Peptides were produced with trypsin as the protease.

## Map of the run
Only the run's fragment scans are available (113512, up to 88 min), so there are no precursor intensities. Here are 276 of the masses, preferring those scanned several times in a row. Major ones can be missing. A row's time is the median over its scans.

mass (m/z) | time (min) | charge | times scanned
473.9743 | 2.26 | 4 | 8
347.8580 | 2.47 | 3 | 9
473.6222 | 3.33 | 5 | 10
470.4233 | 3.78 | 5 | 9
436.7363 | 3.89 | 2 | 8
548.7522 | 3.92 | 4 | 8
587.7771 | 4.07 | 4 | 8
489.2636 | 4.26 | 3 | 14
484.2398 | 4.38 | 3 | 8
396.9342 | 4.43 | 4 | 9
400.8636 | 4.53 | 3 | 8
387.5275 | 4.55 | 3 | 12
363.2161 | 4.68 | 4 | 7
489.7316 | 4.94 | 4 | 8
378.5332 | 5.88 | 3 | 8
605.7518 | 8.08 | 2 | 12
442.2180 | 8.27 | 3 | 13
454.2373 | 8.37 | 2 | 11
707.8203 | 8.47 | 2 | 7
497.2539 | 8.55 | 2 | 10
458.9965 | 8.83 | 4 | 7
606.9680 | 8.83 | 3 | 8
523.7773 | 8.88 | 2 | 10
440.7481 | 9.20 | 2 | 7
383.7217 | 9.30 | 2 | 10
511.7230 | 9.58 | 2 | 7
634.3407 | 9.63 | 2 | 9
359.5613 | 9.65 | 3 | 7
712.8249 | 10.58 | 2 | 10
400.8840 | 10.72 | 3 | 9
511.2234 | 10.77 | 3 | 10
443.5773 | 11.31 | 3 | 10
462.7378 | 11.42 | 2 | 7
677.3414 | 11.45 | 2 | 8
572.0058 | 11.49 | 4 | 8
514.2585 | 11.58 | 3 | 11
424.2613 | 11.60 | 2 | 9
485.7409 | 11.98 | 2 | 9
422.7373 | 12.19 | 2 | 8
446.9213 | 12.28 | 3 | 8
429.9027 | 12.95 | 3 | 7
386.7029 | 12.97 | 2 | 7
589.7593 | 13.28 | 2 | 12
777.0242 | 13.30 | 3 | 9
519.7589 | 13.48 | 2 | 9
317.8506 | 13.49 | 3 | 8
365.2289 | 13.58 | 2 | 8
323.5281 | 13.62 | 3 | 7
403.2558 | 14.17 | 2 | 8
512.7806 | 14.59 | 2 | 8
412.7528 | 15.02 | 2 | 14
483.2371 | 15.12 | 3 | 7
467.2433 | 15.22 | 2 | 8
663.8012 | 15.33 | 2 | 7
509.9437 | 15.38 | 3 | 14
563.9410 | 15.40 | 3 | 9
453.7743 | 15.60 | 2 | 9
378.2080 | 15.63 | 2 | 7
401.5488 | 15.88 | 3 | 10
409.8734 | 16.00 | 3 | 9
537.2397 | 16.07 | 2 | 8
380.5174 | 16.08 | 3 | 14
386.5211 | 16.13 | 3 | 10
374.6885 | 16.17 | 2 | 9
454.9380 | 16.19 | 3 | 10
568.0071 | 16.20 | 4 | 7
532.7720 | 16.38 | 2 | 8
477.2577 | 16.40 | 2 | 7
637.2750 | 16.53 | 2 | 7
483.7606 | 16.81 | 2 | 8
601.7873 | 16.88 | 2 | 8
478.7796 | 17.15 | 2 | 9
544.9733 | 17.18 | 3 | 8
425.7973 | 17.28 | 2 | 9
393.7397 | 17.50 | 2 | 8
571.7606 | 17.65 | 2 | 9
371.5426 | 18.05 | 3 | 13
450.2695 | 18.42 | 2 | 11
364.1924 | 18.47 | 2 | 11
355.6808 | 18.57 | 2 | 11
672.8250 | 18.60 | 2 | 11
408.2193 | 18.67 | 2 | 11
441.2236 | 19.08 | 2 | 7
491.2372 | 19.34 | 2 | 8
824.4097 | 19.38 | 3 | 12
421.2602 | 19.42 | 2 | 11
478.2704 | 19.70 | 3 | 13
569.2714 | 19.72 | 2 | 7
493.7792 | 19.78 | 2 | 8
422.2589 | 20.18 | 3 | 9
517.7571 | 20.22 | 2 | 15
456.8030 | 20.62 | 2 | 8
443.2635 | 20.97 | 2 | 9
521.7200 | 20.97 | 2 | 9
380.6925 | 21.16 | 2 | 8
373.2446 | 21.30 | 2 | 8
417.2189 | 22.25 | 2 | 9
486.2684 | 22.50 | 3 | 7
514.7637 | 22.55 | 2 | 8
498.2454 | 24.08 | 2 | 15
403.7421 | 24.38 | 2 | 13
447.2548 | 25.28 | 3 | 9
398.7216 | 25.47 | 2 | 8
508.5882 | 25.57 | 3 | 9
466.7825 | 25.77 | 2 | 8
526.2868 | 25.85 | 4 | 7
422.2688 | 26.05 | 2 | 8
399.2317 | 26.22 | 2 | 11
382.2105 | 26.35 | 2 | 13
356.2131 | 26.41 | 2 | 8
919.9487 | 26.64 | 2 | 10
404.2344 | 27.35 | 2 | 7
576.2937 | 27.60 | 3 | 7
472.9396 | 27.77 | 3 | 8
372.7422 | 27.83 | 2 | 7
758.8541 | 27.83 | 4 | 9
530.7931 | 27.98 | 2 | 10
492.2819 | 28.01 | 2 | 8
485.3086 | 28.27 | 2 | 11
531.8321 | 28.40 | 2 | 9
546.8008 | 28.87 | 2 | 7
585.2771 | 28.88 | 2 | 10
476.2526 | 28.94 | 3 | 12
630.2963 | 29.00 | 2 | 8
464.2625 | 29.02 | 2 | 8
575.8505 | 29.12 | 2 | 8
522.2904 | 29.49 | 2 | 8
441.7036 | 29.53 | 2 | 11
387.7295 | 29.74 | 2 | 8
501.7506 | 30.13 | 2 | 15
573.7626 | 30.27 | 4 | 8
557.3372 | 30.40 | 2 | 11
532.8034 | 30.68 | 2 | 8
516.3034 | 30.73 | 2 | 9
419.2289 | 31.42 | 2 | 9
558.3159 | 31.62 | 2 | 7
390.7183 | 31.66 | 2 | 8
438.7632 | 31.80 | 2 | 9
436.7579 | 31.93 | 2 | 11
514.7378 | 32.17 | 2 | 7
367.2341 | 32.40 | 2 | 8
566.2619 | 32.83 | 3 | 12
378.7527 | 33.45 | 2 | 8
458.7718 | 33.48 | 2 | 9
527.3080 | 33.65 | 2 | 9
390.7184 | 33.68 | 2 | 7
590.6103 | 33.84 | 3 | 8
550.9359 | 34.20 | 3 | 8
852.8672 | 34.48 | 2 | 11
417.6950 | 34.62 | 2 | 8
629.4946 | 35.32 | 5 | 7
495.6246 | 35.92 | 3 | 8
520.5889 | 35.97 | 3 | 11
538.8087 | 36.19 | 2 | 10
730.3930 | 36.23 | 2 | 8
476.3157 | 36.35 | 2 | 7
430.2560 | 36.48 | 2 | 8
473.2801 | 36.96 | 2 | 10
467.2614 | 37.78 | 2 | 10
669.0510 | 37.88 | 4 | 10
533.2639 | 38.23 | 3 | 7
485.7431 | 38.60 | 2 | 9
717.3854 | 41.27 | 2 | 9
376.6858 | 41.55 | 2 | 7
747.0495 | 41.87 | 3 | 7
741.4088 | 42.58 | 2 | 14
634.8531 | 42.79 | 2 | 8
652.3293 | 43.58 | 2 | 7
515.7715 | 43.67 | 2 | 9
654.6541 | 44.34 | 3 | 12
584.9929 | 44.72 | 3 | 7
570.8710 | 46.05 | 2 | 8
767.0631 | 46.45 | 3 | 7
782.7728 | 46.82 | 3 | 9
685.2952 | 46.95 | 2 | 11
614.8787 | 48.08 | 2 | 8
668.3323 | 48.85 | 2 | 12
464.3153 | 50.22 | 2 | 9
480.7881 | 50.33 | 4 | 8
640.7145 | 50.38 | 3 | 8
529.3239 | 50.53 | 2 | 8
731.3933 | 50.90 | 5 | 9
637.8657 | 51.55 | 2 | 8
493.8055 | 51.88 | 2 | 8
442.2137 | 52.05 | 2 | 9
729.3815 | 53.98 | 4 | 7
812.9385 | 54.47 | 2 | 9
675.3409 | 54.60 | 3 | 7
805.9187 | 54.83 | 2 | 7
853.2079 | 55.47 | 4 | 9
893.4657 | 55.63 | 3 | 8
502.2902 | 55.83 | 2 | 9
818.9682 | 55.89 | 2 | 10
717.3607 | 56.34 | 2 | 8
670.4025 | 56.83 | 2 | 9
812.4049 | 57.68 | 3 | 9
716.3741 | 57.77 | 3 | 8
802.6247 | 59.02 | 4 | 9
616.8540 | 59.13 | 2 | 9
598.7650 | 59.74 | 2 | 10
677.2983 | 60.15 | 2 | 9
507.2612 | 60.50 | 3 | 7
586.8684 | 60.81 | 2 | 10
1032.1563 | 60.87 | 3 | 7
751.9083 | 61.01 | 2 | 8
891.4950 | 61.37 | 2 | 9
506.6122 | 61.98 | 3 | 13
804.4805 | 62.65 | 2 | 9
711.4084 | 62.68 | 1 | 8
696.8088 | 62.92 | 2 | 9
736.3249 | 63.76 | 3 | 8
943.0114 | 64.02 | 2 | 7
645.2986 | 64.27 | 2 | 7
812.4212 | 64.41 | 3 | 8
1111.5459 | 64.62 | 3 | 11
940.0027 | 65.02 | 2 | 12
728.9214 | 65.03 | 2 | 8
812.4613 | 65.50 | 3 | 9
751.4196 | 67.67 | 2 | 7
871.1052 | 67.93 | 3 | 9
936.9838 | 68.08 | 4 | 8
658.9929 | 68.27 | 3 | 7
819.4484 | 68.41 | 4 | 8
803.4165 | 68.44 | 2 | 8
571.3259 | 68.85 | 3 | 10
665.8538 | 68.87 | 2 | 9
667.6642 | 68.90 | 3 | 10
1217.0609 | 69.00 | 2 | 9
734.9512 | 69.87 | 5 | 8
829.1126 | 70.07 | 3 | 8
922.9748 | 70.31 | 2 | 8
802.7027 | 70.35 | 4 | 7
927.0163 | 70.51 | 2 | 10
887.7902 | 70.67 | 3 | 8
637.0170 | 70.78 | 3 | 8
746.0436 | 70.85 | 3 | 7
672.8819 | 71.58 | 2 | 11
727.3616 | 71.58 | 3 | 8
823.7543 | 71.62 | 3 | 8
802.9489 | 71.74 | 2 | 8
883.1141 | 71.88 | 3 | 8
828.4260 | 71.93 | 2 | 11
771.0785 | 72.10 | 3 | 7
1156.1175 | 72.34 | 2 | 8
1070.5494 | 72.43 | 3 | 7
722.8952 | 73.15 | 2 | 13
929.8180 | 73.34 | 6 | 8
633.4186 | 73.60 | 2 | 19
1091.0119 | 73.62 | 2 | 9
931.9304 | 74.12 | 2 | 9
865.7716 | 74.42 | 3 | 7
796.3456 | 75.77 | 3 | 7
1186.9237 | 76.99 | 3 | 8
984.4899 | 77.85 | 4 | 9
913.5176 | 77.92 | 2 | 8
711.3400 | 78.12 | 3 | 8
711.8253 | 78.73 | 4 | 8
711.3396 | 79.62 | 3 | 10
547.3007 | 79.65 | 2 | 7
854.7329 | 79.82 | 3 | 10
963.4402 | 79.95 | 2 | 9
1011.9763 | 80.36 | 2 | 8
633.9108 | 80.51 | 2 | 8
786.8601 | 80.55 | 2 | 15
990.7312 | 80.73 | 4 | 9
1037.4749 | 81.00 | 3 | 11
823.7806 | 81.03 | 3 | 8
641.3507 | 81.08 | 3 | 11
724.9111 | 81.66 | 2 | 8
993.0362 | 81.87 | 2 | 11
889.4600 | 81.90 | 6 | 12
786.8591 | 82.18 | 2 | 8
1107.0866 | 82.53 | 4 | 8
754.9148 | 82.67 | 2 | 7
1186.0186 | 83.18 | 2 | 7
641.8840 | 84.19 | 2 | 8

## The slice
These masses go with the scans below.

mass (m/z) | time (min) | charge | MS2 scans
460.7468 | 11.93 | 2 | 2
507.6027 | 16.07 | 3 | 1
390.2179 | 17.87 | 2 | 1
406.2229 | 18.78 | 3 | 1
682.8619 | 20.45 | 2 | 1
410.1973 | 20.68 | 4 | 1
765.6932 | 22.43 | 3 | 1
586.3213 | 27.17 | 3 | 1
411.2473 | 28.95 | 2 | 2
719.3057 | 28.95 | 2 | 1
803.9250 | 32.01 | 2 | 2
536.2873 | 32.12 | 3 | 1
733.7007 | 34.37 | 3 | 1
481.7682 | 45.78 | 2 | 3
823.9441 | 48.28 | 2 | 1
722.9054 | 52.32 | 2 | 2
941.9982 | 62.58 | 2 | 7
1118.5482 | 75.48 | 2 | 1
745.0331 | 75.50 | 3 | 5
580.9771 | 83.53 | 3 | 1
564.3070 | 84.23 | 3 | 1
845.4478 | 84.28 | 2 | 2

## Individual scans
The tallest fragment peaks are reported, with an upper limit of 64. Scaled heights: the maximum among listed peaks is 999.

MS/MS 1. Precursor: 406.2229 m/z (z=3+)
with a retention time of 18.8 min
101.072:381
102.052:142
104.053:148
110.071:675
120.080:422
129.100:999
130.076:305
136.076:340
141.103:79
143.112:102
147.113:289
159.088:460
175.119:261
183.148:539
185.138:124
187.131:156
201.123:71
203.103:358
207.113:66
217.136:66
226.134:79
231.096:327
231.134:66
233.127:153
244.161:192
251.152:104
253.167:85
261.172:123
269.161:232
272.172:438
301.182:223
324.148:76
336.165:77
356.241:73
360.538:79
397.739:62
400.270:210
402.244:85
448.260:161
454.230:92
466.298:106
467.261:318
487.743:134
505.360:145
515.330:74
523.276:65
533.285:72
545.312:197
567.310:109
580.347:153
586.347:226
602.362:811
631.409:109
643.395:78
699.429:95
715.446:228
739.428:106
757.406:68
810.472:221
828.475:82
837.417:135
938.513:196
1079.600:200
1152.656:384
Peak identities: y1 175.119, y2 272.172, y3 400.270, y4 586.347, y5 699.429, y6 828.475, y6-H2O 810.472, y7-H2O 938.513, b4-CH4SO 454.230, b5-CH4SO 567.310, Imm-Q 101.072, Imm-M 104.053
Best hit: M(ox)LQELWKPR
Confidence: high
Other possibilities: none in contention

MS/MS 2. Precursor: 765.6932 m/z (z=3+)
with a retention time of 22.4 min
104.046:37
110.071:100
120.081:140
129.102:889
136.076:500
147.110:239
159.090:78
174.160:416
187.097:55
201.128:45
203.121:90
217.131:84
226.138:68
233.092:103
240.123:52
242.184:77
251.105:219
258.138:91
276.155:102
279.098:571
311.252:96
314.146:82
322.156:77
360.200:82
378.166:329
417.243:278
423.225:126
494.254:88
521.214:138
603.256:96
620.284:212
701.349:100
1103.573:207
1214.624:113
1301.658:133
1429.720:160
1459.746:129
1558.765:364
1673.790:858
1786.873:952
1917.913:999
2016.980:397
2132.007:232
Peak identities: y2 276.155, y3 423.225, y10 1214.624, y11 1301.658, y12 1429.720, y13 1558.765, y15 1786.873, y16 1917.913, y17 2016.980, y18 2132.007, b2 279.098, b3 378.166, y1-H2O 129.102, a2 251.105, Imm-F 120.081, Imm-Y 136.076
Best hit: YDVMIDEQSPRPNQQAFEK
Confidence: very high
Other possibilities: none in contention

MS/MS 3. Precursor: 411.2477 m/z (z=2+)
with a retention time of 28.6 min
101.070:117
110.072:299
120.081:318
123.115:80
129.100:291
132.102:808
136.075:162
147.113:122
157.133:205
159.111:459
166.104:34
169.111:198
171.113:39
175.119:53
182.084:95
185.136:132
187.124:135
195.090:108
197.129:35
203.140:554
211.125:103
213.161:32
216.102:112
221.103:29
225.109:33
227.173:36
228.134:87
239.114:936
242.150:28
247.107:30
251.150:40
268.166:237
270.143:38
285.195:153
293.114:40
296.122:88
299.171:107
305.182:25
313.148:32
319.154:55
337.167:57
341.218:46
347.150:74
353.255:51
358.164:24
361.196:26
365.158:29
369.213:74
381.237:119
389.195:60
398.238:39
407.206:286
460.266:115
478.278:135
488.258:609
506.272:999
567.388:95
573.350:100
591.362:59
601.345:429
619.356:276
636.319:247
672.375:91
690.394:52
Peak identities: y1 132.102, y2 203.140, b2 239.114, b4 407.206, b5 506.272, b6 619.356, b7 690.394, b2-H2O 221.103, b4-H2O 389.195, b5-H2O 488.258, b6-H2O 601.345, b7-H2O 672.375, a5 478.278, a6 591.362, int AV 171.113, int VI 213.161, int PAV 268.166, int TPA 270.143, int TPAV 369.213, Imm-H 110.072
Best hit: HTPAVIAL
Confidence: very high
Other possibilities: none in contention

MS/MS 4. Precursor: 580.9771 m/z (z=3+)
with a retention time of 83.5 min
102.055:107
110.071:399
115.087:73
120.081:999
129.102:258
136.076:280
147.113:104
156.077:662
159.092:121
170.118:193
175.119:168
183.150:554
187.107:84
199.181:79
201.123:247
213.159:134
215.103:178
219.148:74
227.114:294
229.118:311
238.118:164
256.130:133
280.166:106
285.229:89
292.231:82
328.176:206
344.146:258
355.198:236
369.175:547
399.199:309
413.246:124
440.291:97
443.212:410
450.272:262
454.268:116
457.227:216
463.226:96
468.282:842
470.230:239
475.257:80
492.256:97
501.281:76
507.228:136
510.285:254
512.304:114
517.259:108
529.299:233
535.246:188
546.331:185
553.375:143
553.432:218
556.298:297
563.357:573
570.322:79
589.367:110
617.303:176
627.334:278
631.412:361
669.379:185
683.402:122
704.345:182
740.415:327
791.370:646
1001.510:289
Peak identities: y1 156.077, y2 227.114, y4 399.199, y5 470.230, y6 617.303, y7 704.345, y8 791.370, y10 1001.510, b2 229.118, b4 457.227, b5 556.298, b6 669.379, b7 740.415, y10-H2O(2+) 492.256, a2 201.123, int DID 344.146, int DIDV 443.212, Imm-H 110.071, Imm-F 120.081
Best hit: IDIDVLAPLSSFAATAH
Confidence: very high
Other possibilities: none in contention

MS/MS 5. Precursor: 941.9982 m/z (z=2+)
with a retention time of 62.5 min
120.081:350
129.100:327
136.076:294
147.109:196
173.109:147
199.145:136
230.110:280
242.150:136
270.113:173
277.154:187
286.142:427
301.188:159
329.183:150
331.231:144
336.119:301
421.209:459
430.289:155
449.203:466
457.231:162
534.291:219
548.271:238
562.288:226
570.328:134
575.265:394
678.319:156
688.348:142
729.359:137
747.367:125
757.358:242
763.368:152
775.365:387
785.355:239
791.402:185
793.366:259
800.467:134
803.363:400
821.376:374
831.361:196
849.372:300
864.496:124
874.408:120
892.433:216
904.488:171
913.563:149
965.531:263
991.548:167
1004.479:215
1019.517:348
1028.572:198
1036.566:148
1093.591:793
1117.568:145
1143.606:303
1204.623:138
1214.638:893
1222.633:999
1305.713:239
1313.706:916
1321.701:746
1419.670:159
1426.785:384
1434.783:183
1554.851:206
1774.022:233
Peak identities: no ion series assigned
Best hit: no reliable match
Some peaks fit a peptide that may have been co-isolated: TAGVQIVADDLTVTNPLR/2 at m/z 942.01, with b4 329.183, b6 570.328, y7 800.467, y9 1028.572, y10 1143.606, y11 1214.638, y12 1313.706, y13 1426.785, y14 1554.851

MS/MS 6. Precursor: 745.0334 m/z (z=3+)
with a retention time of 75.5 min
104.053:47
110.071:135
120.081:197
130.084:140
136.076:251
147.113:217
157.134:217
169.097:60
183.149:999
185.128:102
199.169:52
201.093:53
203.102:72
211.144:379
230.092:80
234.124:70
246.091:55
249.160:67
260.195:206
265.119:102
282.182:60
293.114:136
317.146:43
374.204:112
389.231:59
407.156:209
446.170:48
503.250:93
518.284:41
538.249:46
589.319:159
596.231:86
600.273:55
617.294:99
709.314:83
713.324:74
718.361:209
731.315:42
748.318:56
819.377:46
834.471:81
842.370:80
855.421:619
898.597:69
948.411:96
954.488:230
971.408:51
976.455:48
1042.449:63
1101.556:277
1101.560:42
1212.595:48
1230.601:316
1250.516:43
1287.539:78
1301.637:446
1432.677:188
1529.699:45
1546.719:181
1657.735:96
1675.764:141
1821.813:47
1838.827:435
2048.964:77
Peak identities: y1 147.113, y2 260.195, y4 518.284, y5 589.319, y6 718.361, y7 855.421, y8 954.488, y9 1101.556, y10 1230.601, y11 1301.637, y12 1432.677, y13 1546.719, y14 1675.764, y15 1838.827, y16(2+) 976.455, y17 2048.964, b2 185.128, b3 282.182, y1-NH3 130.084, y10-H2O 1212.595, y13-NH3 1529.699, y15-NH3 1821.813, a2 157.134, int AP 169.097, int PI-CO 183.149, int PI 211.144, int NM 246.091, int YE-CO 265.119, int YE 293.114, int PIY 374.204, int YEN 407.156, int ENMA 446.170, int PIYE 503.250, int PIYEN 617.294, Imm-M 104.053, Imm-H 110.071, Imm-F 120.081, Imm-Y 136.076
Best hit: LAPIYENMAEFVHEAEELK
Confidence: very high
Other possibilities: none in contention

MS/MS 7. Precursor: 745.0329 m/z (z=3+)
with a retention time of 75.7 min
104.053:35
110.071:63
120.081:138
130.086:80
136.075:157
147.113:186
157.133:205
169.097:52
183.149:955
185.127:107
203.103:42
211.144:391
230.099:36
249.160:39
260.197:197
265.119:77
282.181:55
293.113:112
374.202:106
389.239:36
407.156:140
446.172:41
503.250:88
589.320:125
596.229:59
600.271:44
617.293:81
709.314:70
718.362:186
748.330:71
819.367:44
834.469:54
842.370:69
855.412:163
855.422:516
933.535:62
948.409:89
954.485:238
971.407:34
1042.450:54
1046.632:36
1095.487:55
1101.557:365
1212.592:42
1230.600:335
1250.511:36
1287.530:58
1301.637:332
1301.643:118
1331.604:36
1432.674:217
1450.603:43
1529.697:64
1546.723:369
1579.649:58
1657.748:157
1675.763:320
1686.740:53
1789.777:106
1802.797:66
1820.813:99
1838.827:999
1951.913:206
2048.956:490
Same precursor as scan 6 and at about the same time. Shared peaks include that scan's y9, y10, y11, y12, y13, y14, y15 and y17.
Peak identities: y1 147.113, y2 260.197, y3 389.239, y5 589.320, y6 718.362, y7 855.422, y8 954.485, y9 1101.557, y10 1230.600, y11 1301.637, y12 1432.674, y13 1546.723, y14 1675.763, y15 1838.827, y16 1951.913, y17 2048.956, b2 185.127, b3 282.181, y1-NH3 130.086, y10-H2O 1212.592, y13-NH3 1529.697, y14-H2O 1657.748, y15-H2O 1820.813, a2 157.133, int AP 169.097, int PI-CO 183.149, int PI 211.144, int YE-CO 265.119, int YE 293.113, int YEN 407.156, int ENMA 446.172, int PIYE 503.250, int PIYEN 617.293, int PIYENM 748.330, Imm-M 104.053, Imm-H 110.071, Imm-F 120.081, Imm-Y 136.075
Best hit: LAPIYENMAEFVHEAEELK
Confidence: very high
Other possibilities: none in contention

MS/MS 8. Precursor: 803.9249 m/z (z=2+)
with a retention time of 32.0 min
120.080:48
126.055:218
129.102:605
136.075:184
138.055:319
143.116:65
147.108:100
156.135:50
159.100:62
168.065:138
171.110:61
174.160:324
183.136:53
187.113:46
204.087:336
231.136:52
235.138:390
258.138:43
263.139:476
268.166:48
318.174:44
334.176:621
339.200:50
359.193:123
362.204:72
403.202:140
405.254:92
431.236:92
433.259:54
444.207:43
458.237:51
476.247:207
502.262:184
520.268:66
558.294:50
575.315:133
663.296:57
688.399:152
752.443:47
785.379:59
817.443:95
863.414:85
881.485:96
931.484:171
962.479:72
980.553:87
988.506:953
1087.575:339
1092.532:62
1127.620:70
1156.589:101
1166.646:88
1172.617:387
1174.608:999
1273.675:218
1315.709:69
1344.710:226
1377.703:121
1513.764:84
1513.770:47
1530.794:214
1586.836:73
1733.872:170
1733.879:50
Peak identities: y4 362.204, y5 476.247, y6 575.315, y7 688.399, y8 817.443, y9 931.484, y10 988.506, y11 1087.575, y12 1174.608, y13 1273.675, y14 1344.710, b2 263.139, b3 334.176, y1-H2O 129.102, y5-H2O 458.237, y6-NH3 558.294, y12-H2O 1156.589, b5-H2O 502.262, Imm-Y 136.075
Best hit: VYAVSVGNELVNSGAK
Confidence: very high
Other possibilities: none in contention

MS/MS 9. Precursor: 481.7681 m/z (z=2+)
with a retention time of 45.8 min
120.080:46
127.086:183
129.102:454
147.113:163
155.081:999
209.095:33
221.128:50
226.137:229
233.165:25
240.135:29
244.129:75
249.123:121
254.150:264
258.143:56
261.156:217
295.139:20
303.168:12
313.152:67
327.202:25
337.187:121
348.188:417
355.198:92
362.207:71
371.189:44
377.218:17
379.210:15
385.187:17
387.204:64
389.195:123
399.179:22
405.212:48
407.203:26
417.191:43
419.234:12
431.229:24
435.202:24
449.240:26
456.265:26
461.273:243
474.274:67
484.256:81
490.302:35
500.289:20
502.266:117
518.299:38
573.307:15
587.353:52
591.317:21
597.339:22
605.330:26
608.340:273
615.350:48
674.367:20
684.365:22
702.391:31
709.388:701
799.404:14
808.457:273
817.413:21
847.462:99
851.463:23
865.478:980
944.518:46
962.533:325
Peak identities: y1 147.113, y2 261.156, y3 348.188, y4 461.273, y5 608.340, y6 709.388, y7 808.457, y8 865.478, b2 155.081, b3 254.150, b4 355.198, b5 502.266, b6 615.350, y1-H2O 129.102, y2-NH3 244.129, y5-NH3 591.317, y8-H2O 847.462, b4-H2O 337.187, b5-H2O 484.256, b6-H2O 597.339, b7-H2O 684.365, b8-NH3 799.404, a2 127.086, a4 327.202, a5 474.274, a6 587.353, precursor 962.533, int TF-CO 221.128, int GVT-H2O 240.135, int TF 249.123, int GVT 258.143, int TFL 362.207, int GVTF 405.212, int TFLS 449.240, Imm-F 120.080
Best hit: PGVTFLSNK
Confidence: very high
Other possibilities: none in contention

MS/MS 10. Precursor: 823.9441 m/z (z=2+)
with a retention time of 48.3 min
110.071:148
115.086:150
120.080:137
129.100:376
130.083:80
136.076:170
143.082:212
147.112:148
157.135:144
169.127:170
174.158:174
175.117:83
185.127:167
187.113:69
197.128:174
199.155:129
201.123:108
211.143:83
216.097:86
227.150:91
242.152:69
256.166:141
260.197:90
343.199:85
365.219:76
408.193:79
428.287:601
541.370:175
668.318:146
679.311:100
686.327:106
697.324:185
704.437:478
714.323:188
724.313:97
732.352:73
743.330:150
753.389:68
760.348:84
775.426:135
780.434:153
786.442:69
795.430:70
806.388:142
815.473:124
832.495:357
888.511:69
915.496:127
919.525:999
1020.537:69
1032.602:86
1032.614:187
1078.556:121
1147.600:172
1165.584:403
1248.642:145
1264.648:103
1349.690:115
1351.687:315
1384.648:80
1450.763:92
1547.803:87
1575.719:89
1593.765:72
Peak identities: y1 175.117, y7 786.442, y8 915.496, y9 1078.556, y10 1165.584, y11 1264.648, y12 1351.687, y13 1450.763, y14 1547.803, b2 197.128, b4-H2O 365.219, Imm-Y 136.076
Best hit: VPVSVSYEQLAEAVR
Confidence: very high
Other possibilities: none in contention

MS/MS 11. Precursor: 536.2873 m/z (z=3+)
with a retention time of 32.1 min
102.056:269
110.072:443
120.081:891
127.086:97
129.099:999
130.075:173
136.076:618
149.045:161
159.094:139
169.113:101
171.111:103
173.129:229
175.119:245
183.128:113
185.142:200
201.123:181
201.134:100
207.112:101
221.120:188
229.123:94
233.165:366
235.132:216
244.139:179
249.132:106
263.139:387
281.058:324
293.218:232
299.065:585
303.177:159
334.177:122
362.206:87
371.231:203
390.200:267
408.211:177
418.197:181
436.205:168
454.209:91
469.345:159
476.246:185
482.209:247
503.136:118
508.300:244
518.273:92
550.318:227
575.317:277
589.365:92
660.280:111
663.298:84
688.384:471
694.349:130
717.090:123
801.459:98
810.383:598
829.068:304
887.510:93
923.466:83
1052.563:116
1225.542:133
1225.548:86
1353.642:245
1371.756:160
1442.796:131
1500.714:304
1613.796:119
The same neutral mass as scan 8, in a different charge state and at about the same time. Recurring here: scan 8's b2, b3, y4, y5 and y6.
Peak identities: y4 362.206, y5 476.246, y6 575.317, b2 263.139, b3 334.177, y2-NH3 201.123, Imm-E 102.056, Imm-Y 136.076
Best hit: VYAVSVGNELVNSGAK
Confidence: high
Other possibilities: none in contention

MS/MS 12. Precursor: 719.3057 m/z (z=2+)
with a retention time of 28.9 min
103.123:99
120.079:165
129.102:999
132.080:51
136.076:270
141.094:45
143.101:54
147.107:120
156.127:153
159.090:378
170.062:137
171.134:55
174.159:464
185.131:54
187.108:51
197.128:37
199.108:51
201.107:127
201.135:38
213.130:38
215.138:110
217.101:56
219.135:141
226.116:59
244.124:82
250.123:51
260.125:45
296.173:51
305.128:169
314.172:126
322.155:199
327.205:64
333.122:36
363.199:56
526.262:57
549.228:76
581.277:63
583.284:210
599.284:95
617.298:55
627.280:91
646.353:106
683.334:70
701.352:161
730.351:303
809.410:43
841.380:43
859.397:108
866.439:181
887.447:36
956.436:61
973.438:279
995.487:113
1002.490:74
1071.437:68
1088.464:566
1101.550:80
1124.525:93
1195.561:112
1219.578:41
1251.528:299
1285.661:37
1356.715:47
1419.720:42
Peak identities: y3 363.199, y4 526.262, y5 583.284, y6 730.351, y7 859.397, y8 973.438, y9 1088.464, y10 1251.528, y7-H2O 841.380, y9-NH3 1071.437, a2 322.155, Imm-F 120.079, Imm-Y 136.076, Imm-W 159.090
Best hit: WYDNEFGYSTR
Confidence: very high
Other possibilities: none in contention

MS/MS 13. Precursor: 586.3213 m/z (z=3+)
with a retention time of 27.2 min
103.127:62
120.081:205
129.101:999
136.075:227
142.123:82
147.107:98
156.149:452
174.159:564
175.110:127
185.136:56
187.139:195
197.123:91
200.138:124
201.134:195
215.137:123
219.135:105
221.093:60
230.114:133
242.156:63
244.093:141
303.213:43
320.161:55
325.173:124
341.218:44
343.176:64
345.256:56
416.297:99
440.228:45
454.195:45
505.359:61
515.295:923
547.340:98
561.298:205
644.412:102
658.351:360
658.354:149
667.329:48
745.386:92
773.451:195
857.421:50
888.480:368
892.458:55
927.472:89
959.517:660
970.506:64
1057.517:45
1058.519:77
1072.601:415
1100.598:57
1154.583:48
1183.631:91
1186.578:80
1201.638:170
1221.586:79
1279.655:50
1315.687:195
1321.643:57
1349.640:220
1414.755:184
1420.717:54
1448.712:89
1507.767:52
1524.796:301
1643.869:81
Peak identities: y2 303.213, y3 416.297, y5 644.412, y6 773.451, y7 888.480, y8 959.517, y9 1072.601, y10 1201.638, y11 1315.687, y11(2+) 658.351, y12 1414.755, y14 1643.869, b2 215.137, y3-NH3(2+) 200.138, y10-H2O 1183.631, y13-H2O 1524.796
Best hit: LTQVNELADEEVLKR
Confidence: very high
Other possibilities: none in contention

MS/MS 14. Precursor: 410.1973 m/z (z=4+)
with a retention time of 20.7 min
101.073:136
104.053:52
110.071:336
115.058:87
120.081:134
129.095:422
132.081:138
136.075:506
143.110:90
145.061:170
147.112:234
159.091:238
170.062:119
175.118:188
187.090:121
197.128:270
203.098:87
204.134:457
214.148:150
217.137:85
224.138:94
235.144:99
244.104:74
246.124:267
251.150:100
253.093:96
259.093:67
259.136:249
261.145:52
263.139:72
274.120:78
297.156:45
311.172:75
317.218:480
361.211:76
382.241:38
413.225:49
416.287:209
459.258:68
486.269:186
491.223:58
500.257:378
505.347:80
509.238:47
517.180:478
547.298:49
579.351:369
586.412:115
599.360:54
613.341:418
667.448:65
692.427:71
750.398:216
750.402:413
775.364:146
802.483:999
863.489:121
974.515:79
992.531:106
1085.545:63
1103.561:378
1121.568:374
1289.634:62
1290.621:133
Peak identities: y1 175.118, y3 413.225, y4 500.257, y5 613.341, y6 750.402, y7 863.489, y8 992.531, y9 1121.568, y8-H2O 974.515, y9-H2O 1103.561, y10-H2O 1289.634, y10-NH3 1290.621, a2 145.061, int EEIH 509.238, Imm-H 110.071, Imm-W 159.091
Best hit: DGASWEEIHLSTHR
Confidence: very high
Other possibilities: none in contention

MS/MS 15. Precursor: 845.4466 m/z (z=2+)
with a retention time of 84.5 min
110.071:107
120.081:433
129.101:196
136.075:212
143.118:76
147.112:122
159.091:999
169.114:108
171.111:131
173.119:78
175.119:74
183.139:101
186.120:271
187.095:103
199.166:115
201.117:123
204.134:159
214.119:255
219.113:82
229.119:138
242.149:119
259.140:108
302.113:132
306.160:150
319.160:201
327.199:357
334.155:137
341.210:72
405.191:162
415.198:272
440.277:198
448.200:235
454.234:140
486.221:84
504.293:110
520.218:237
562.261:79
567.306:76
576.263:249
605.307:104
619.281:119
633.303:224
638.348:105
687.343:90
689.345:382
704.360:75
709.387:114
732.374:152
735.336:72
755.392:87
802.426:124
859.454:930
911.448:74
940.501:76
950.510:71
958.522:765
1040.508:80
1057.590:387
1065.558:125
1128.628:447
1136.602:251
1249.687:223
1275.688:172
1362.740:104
Peak identities: y1 147.112, y2 204.134, y3 319.160, y4 448.200, y5 576.263, y6 689.345, y7 802.426, y8 859.454, y9 958.522, y10 1057.590, y11 1128.628, y12 1275.688, y12(2+) 638.348, b2 229.119, b3 415.198, b4 562.261, b5 633.303, b6 732.374, y1-H2O 129.101, y9-H2O 940.501, a5 605.307, int AV-CO 143.118, int AV 171.111, int FA 219.113, int IQ 242.149, int DW 302.113, int WF-CO 306.160, int WF 334.155, int WFA 405.191, int IQEN(deam) 486.221, int DWFA 520.218, Imm-F 120.081, Imm-W 159.091
Best hit: LDWFAVVGIIQEN(deam)GK
Confidence: very high
Other possibilities: none in contention

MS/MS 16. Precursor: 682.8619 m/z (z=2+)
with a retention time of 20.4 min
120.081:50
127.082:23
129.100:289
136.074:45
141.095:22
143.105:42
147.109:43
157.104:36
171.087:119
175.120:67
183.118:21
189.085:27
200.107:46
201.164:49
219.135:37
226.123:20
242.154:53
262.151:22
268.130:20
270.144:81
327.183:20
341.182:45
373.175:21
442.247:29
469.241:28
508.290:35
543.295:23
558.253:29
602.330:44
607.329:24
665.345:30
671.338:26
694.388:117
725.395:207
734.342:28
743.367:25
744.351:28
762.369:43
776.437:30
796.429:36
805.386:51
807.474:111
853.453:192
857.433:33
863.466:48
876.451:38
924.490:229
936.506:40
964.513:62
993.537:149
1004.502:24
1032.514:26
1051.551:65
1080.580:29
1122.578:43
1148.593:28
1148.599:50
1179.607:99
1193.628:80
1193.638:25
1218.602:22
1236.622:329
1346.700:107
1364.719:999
Peak identities: y1 175.120, y2 262.151, y4 508.290, y6 694.388, y7 807.474, y8 936.506, y9 993.537, y10 1122.578, y11 1179.607, y12 1236.622, b6 558.253, b7 671.338, b9 857.433, b10 1004.502, y12-H2O 1218.602, precursor 1364.719, Imm-F 120.081
Best hit: KGGEGEISVFVSR
Confidence: very high
Other possibilities: none in contention
Another precursor seems to contribute: DTPSTSGMQLTVK/2 at m/z 682.84, with y7 776.437, y8 863.466, y9 964.513, y10 1051.551, y11 1148.599

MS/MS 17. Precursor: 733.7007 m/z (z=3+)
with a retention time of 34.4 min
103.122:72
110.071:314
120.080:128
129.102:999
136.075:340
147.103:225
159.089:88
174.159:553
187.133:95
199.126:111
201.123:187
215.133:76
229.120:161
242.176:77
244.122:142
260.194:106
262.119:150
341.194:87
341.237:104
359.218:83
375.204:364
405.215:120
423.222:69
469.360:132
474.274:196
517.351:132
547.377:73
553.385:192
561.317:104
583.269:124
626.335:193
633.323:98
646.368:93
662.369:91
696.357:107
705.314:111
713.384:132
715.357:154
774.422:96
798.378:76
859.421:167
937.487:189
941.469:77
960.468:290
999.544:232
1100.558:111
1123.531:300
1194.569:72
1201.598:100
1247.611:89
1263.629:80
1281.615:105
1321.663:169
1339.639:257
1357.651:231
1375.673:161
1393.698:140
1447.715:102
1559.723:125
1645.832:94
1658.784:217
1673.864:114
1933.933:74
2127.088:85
Peak identities: y5 646.368, y6 774.422, y7 937.487, y8 1100.558, y9 1201.598, y12 1559.723, y13 1658.784, y1-H2O 129.102, b4-H2O 423.222, Imm-Y 136.075
Best hit: EPLTVVDQDTYYQWQGKK at M+1
Confidence: high
Other possibilities: none in contention

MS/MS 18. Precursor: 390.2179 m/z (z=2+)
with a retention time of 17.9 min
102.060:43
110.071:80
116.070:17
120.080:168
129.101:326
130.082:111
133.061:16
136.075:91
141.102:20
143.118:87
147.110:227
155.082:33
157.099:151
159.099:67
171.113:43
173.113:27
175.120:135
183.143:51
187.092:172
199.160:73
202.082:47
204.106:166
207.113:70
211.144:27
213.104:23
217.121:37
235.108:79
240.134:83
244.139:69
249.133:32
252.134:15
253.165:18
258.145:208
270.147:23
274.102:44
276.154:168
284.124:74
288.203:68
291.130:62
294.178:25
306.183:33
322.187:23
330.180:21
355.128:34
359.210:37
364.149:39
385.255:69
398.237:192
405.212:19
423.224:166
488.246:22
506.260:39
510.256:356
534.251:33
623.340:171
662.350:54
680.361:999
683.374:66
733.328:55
Peak identities: y2 276.154, y3 423.224, y4 510.256, y5 623.340, y6 680.361, b2 157.099, y2-H2O 258.145, y3-H2O 405.212, y6-H2O 662.350, a2 129.101, int GL-CO 143.118, int GL 171.113, int SF-CO 207.113, int SF 235.108, int SFE 364.149, Imm-F 120.080
Best hit: VGLSFEK
Confidence: very high
Other possibilities: none in contention

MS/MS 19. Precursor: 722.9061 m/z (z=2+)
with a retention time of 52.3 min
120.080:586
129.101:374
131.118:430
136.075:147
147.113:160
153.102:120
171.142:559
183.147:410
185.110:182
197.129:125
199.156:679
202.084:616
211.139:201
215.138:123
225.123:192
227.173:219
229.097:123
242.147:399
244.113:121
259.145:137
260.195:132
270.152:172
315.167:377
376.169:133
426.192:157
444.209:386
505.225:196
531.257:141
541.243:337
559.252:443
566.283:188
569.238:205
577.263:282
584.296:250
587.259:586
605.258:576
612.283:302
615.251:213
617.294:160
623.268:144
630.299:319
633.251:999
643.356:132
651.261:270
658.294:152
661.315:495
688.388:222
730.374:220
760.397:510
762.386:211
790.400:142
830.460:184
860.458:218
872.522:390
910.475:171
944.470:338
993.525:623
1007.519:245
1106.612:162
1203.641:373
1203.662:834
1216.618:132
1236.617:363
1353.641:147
Peak identities: y1 147.113, y2 260.195, y7 830.460, y8 993.525, y9 1106.612, y10 1203.662, b2 242.147, b6 730.374, y1-H2O 129.101, b2-NH3 225.123, Imm-Y 136.075
Best hit: LQPIYDQLVDIK
Confidence: very high
Other possibilities: none in contention

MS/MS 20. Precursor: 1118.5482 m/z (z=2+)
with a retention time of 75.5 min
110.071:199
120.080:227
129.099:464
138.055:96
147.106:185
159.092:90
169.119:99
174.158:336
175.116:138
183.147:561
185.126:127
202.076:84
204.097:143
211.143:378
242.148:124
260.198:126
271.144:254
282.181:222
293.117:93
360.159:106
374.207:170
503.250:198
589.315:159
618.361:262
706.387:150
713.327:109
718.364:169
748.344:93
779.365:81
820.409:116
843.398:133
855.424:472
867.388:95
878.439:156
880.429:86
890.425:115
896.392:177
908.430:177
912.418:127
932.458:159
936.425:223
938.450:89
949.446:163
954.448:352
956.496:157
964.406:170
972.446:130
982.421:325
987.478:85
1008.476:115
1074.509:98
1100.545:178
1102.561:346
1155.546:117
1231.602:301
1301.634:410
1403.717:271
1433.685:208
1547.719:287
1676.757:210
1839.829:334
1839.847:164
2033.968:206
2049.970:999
Peak identities: y2 260.198, y5 589.315, y6 718.364, y7 855.424, y11 1301.634, y13 1547.719, y14 1676.757, y15 1839.829, y17 2049.970, b2 185.126, b3 282.181, int PIY 374.207, int PIYE 503.250, Imm-H 110.071, Imm-F 120.080
Best hit: LAPIYEN(deam)MAEFVHEAEELK at M+2
Confidence: moderate
Other possibilities: LAPIYENMAEFVHEAEELK at M+3 (very low)

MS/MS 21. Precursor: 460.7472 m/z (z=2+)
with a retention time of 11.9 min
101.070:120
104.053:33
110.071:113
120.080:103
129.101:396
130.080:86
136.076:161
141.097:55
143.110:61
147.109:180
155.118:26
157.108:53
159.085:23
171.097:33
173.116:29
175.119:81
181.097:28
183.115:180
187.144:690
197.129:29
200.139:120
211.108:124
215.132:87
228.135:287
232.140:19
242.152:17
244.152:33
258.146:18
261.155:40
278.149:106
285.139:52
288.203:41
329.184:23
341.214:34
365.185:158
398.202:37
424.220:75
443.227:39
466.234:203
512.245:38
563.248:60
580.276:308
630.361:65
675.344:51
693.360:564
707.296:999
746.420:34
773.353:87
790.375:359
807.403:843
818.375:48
Peak identities: y3 365.185, y4 466.234, y5 580.276, y6 693.360, y7 807.403, b2 228.135, y1-H2O 129.101, y5-NH3 563.248, y6-H2O 675.344, y7-NH3 790.375, b2-NH3 211.108, a2 200.139, int LNT 329.184, int NLNT 443.227, Imm-M 104.053
Best hit: INLNTSMK
Confidence: very high
Other possibilities: none in contention

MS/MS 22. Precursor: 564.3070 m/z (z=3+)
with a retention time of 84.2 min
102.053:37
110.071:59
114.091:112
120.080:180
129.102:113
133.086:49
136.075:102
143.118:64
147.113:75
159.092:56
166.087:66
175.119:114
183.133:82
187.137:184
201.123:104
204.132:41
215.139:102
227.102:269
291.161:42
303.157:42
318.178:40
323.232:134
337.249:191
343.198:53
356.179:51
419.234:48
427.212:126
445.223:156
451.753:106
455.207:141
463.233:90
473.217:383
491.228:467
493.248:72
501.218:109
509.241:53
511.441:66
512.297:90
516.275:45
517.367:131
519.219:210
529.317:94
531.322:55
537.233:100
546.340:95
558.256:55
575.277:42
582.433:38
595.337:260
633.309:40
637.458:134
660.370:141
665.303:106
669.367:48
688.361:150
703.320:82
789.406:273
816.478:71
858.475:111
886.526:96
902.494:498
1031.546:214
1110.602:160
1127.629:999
Peak identities: y1 147.113, y2 204.132, y3 318.178, y5 575.277, y6 688.361, y8 858.475, y11 1127.629, b5 633.309, y1-H2O 129.102, y5-NH3 558.256, y11-NH3 1110.602, a2 201.123, Imm-F 120.080, Imm-W 159.092
Best hit: LDWFAVVGIIQENGK at M+2
Confidence: very high
Other possibilities: none in contention

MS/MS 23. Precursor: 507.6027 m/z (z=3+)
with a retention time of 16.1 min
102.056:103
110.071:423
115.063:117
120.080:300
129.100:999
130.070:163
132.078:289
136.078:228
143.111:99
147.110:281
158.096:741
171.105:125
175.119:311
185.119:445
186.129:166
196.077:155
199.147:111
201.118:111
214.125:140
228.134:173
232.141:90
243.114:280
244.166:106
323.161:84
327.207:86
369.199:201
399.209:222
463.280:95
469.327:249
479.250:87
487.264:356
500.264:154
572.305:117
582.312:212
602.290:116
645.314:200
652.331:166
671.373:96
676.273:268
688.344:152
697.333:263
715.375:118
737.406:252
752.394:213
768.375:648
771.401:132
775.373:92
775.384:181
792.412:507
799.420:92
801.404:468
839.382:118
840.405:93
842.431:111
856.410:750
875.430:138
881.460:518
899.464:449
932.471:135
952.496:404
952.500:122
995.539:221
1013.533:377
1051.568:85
Peak identities: y1 175.119, y2 232.141, y3 369.199, y5 582.312, y6 697.333, y7 768.375, y8 881.460, y9 952.496, y10 1051.568, Imm-H 110.071
Best hit: NQLNVALADNVHGR
Confidence: very high
Other possibilities: none in contention

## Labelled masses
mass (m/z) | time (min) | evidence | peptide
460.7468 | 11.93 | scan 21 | INLNTSMK
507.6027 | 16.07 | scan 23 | NQLNVALADNVHGR
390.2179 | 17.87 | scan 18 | VGLSFEK
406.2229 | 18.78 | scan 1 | M(ox)LQELWKPR
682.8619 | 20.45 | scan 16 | KGGEGEISVFVSR
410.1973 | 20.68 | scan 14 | DGASWEEIHLSTHR
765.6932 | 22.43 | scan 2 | YDVMIDEQSPRPNQQAFEK
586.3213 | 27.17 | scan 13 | LTQVNELADEEVLKR
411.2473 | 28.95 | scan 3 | HTPAVIAL
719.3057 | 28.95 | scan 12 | WYDNEFGYSTR
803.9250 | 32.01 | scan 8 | VYAVSVGNELVNSGAK
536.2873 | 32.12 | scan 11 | VYAVSVGNELVNSGAK
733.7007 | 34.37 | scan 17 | EPLTVVDQDTYYQWQGKK at M+1
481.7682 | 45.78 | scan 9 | PGVTFLSNK
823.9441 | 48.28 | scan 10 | VPVSVSYEQLAEAVR
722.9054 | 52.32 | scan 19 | LQPIYDQLVDIK
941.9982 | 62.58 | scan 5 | unknown
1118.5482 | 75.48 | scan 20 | LAPIYEN(deam)MAEFVHEAEELK at M+2 (uncertain)
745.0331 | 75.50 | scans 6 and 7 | LAPIYENMAEFVHEAEELK
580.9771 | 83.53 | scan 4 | IDIDVLAPLSSFAATAH
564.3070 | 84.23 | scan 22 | LDWFAVVGIIQENGK at M+2
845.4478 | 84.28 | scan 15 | LDWFAVVGIIQEN(deam)GK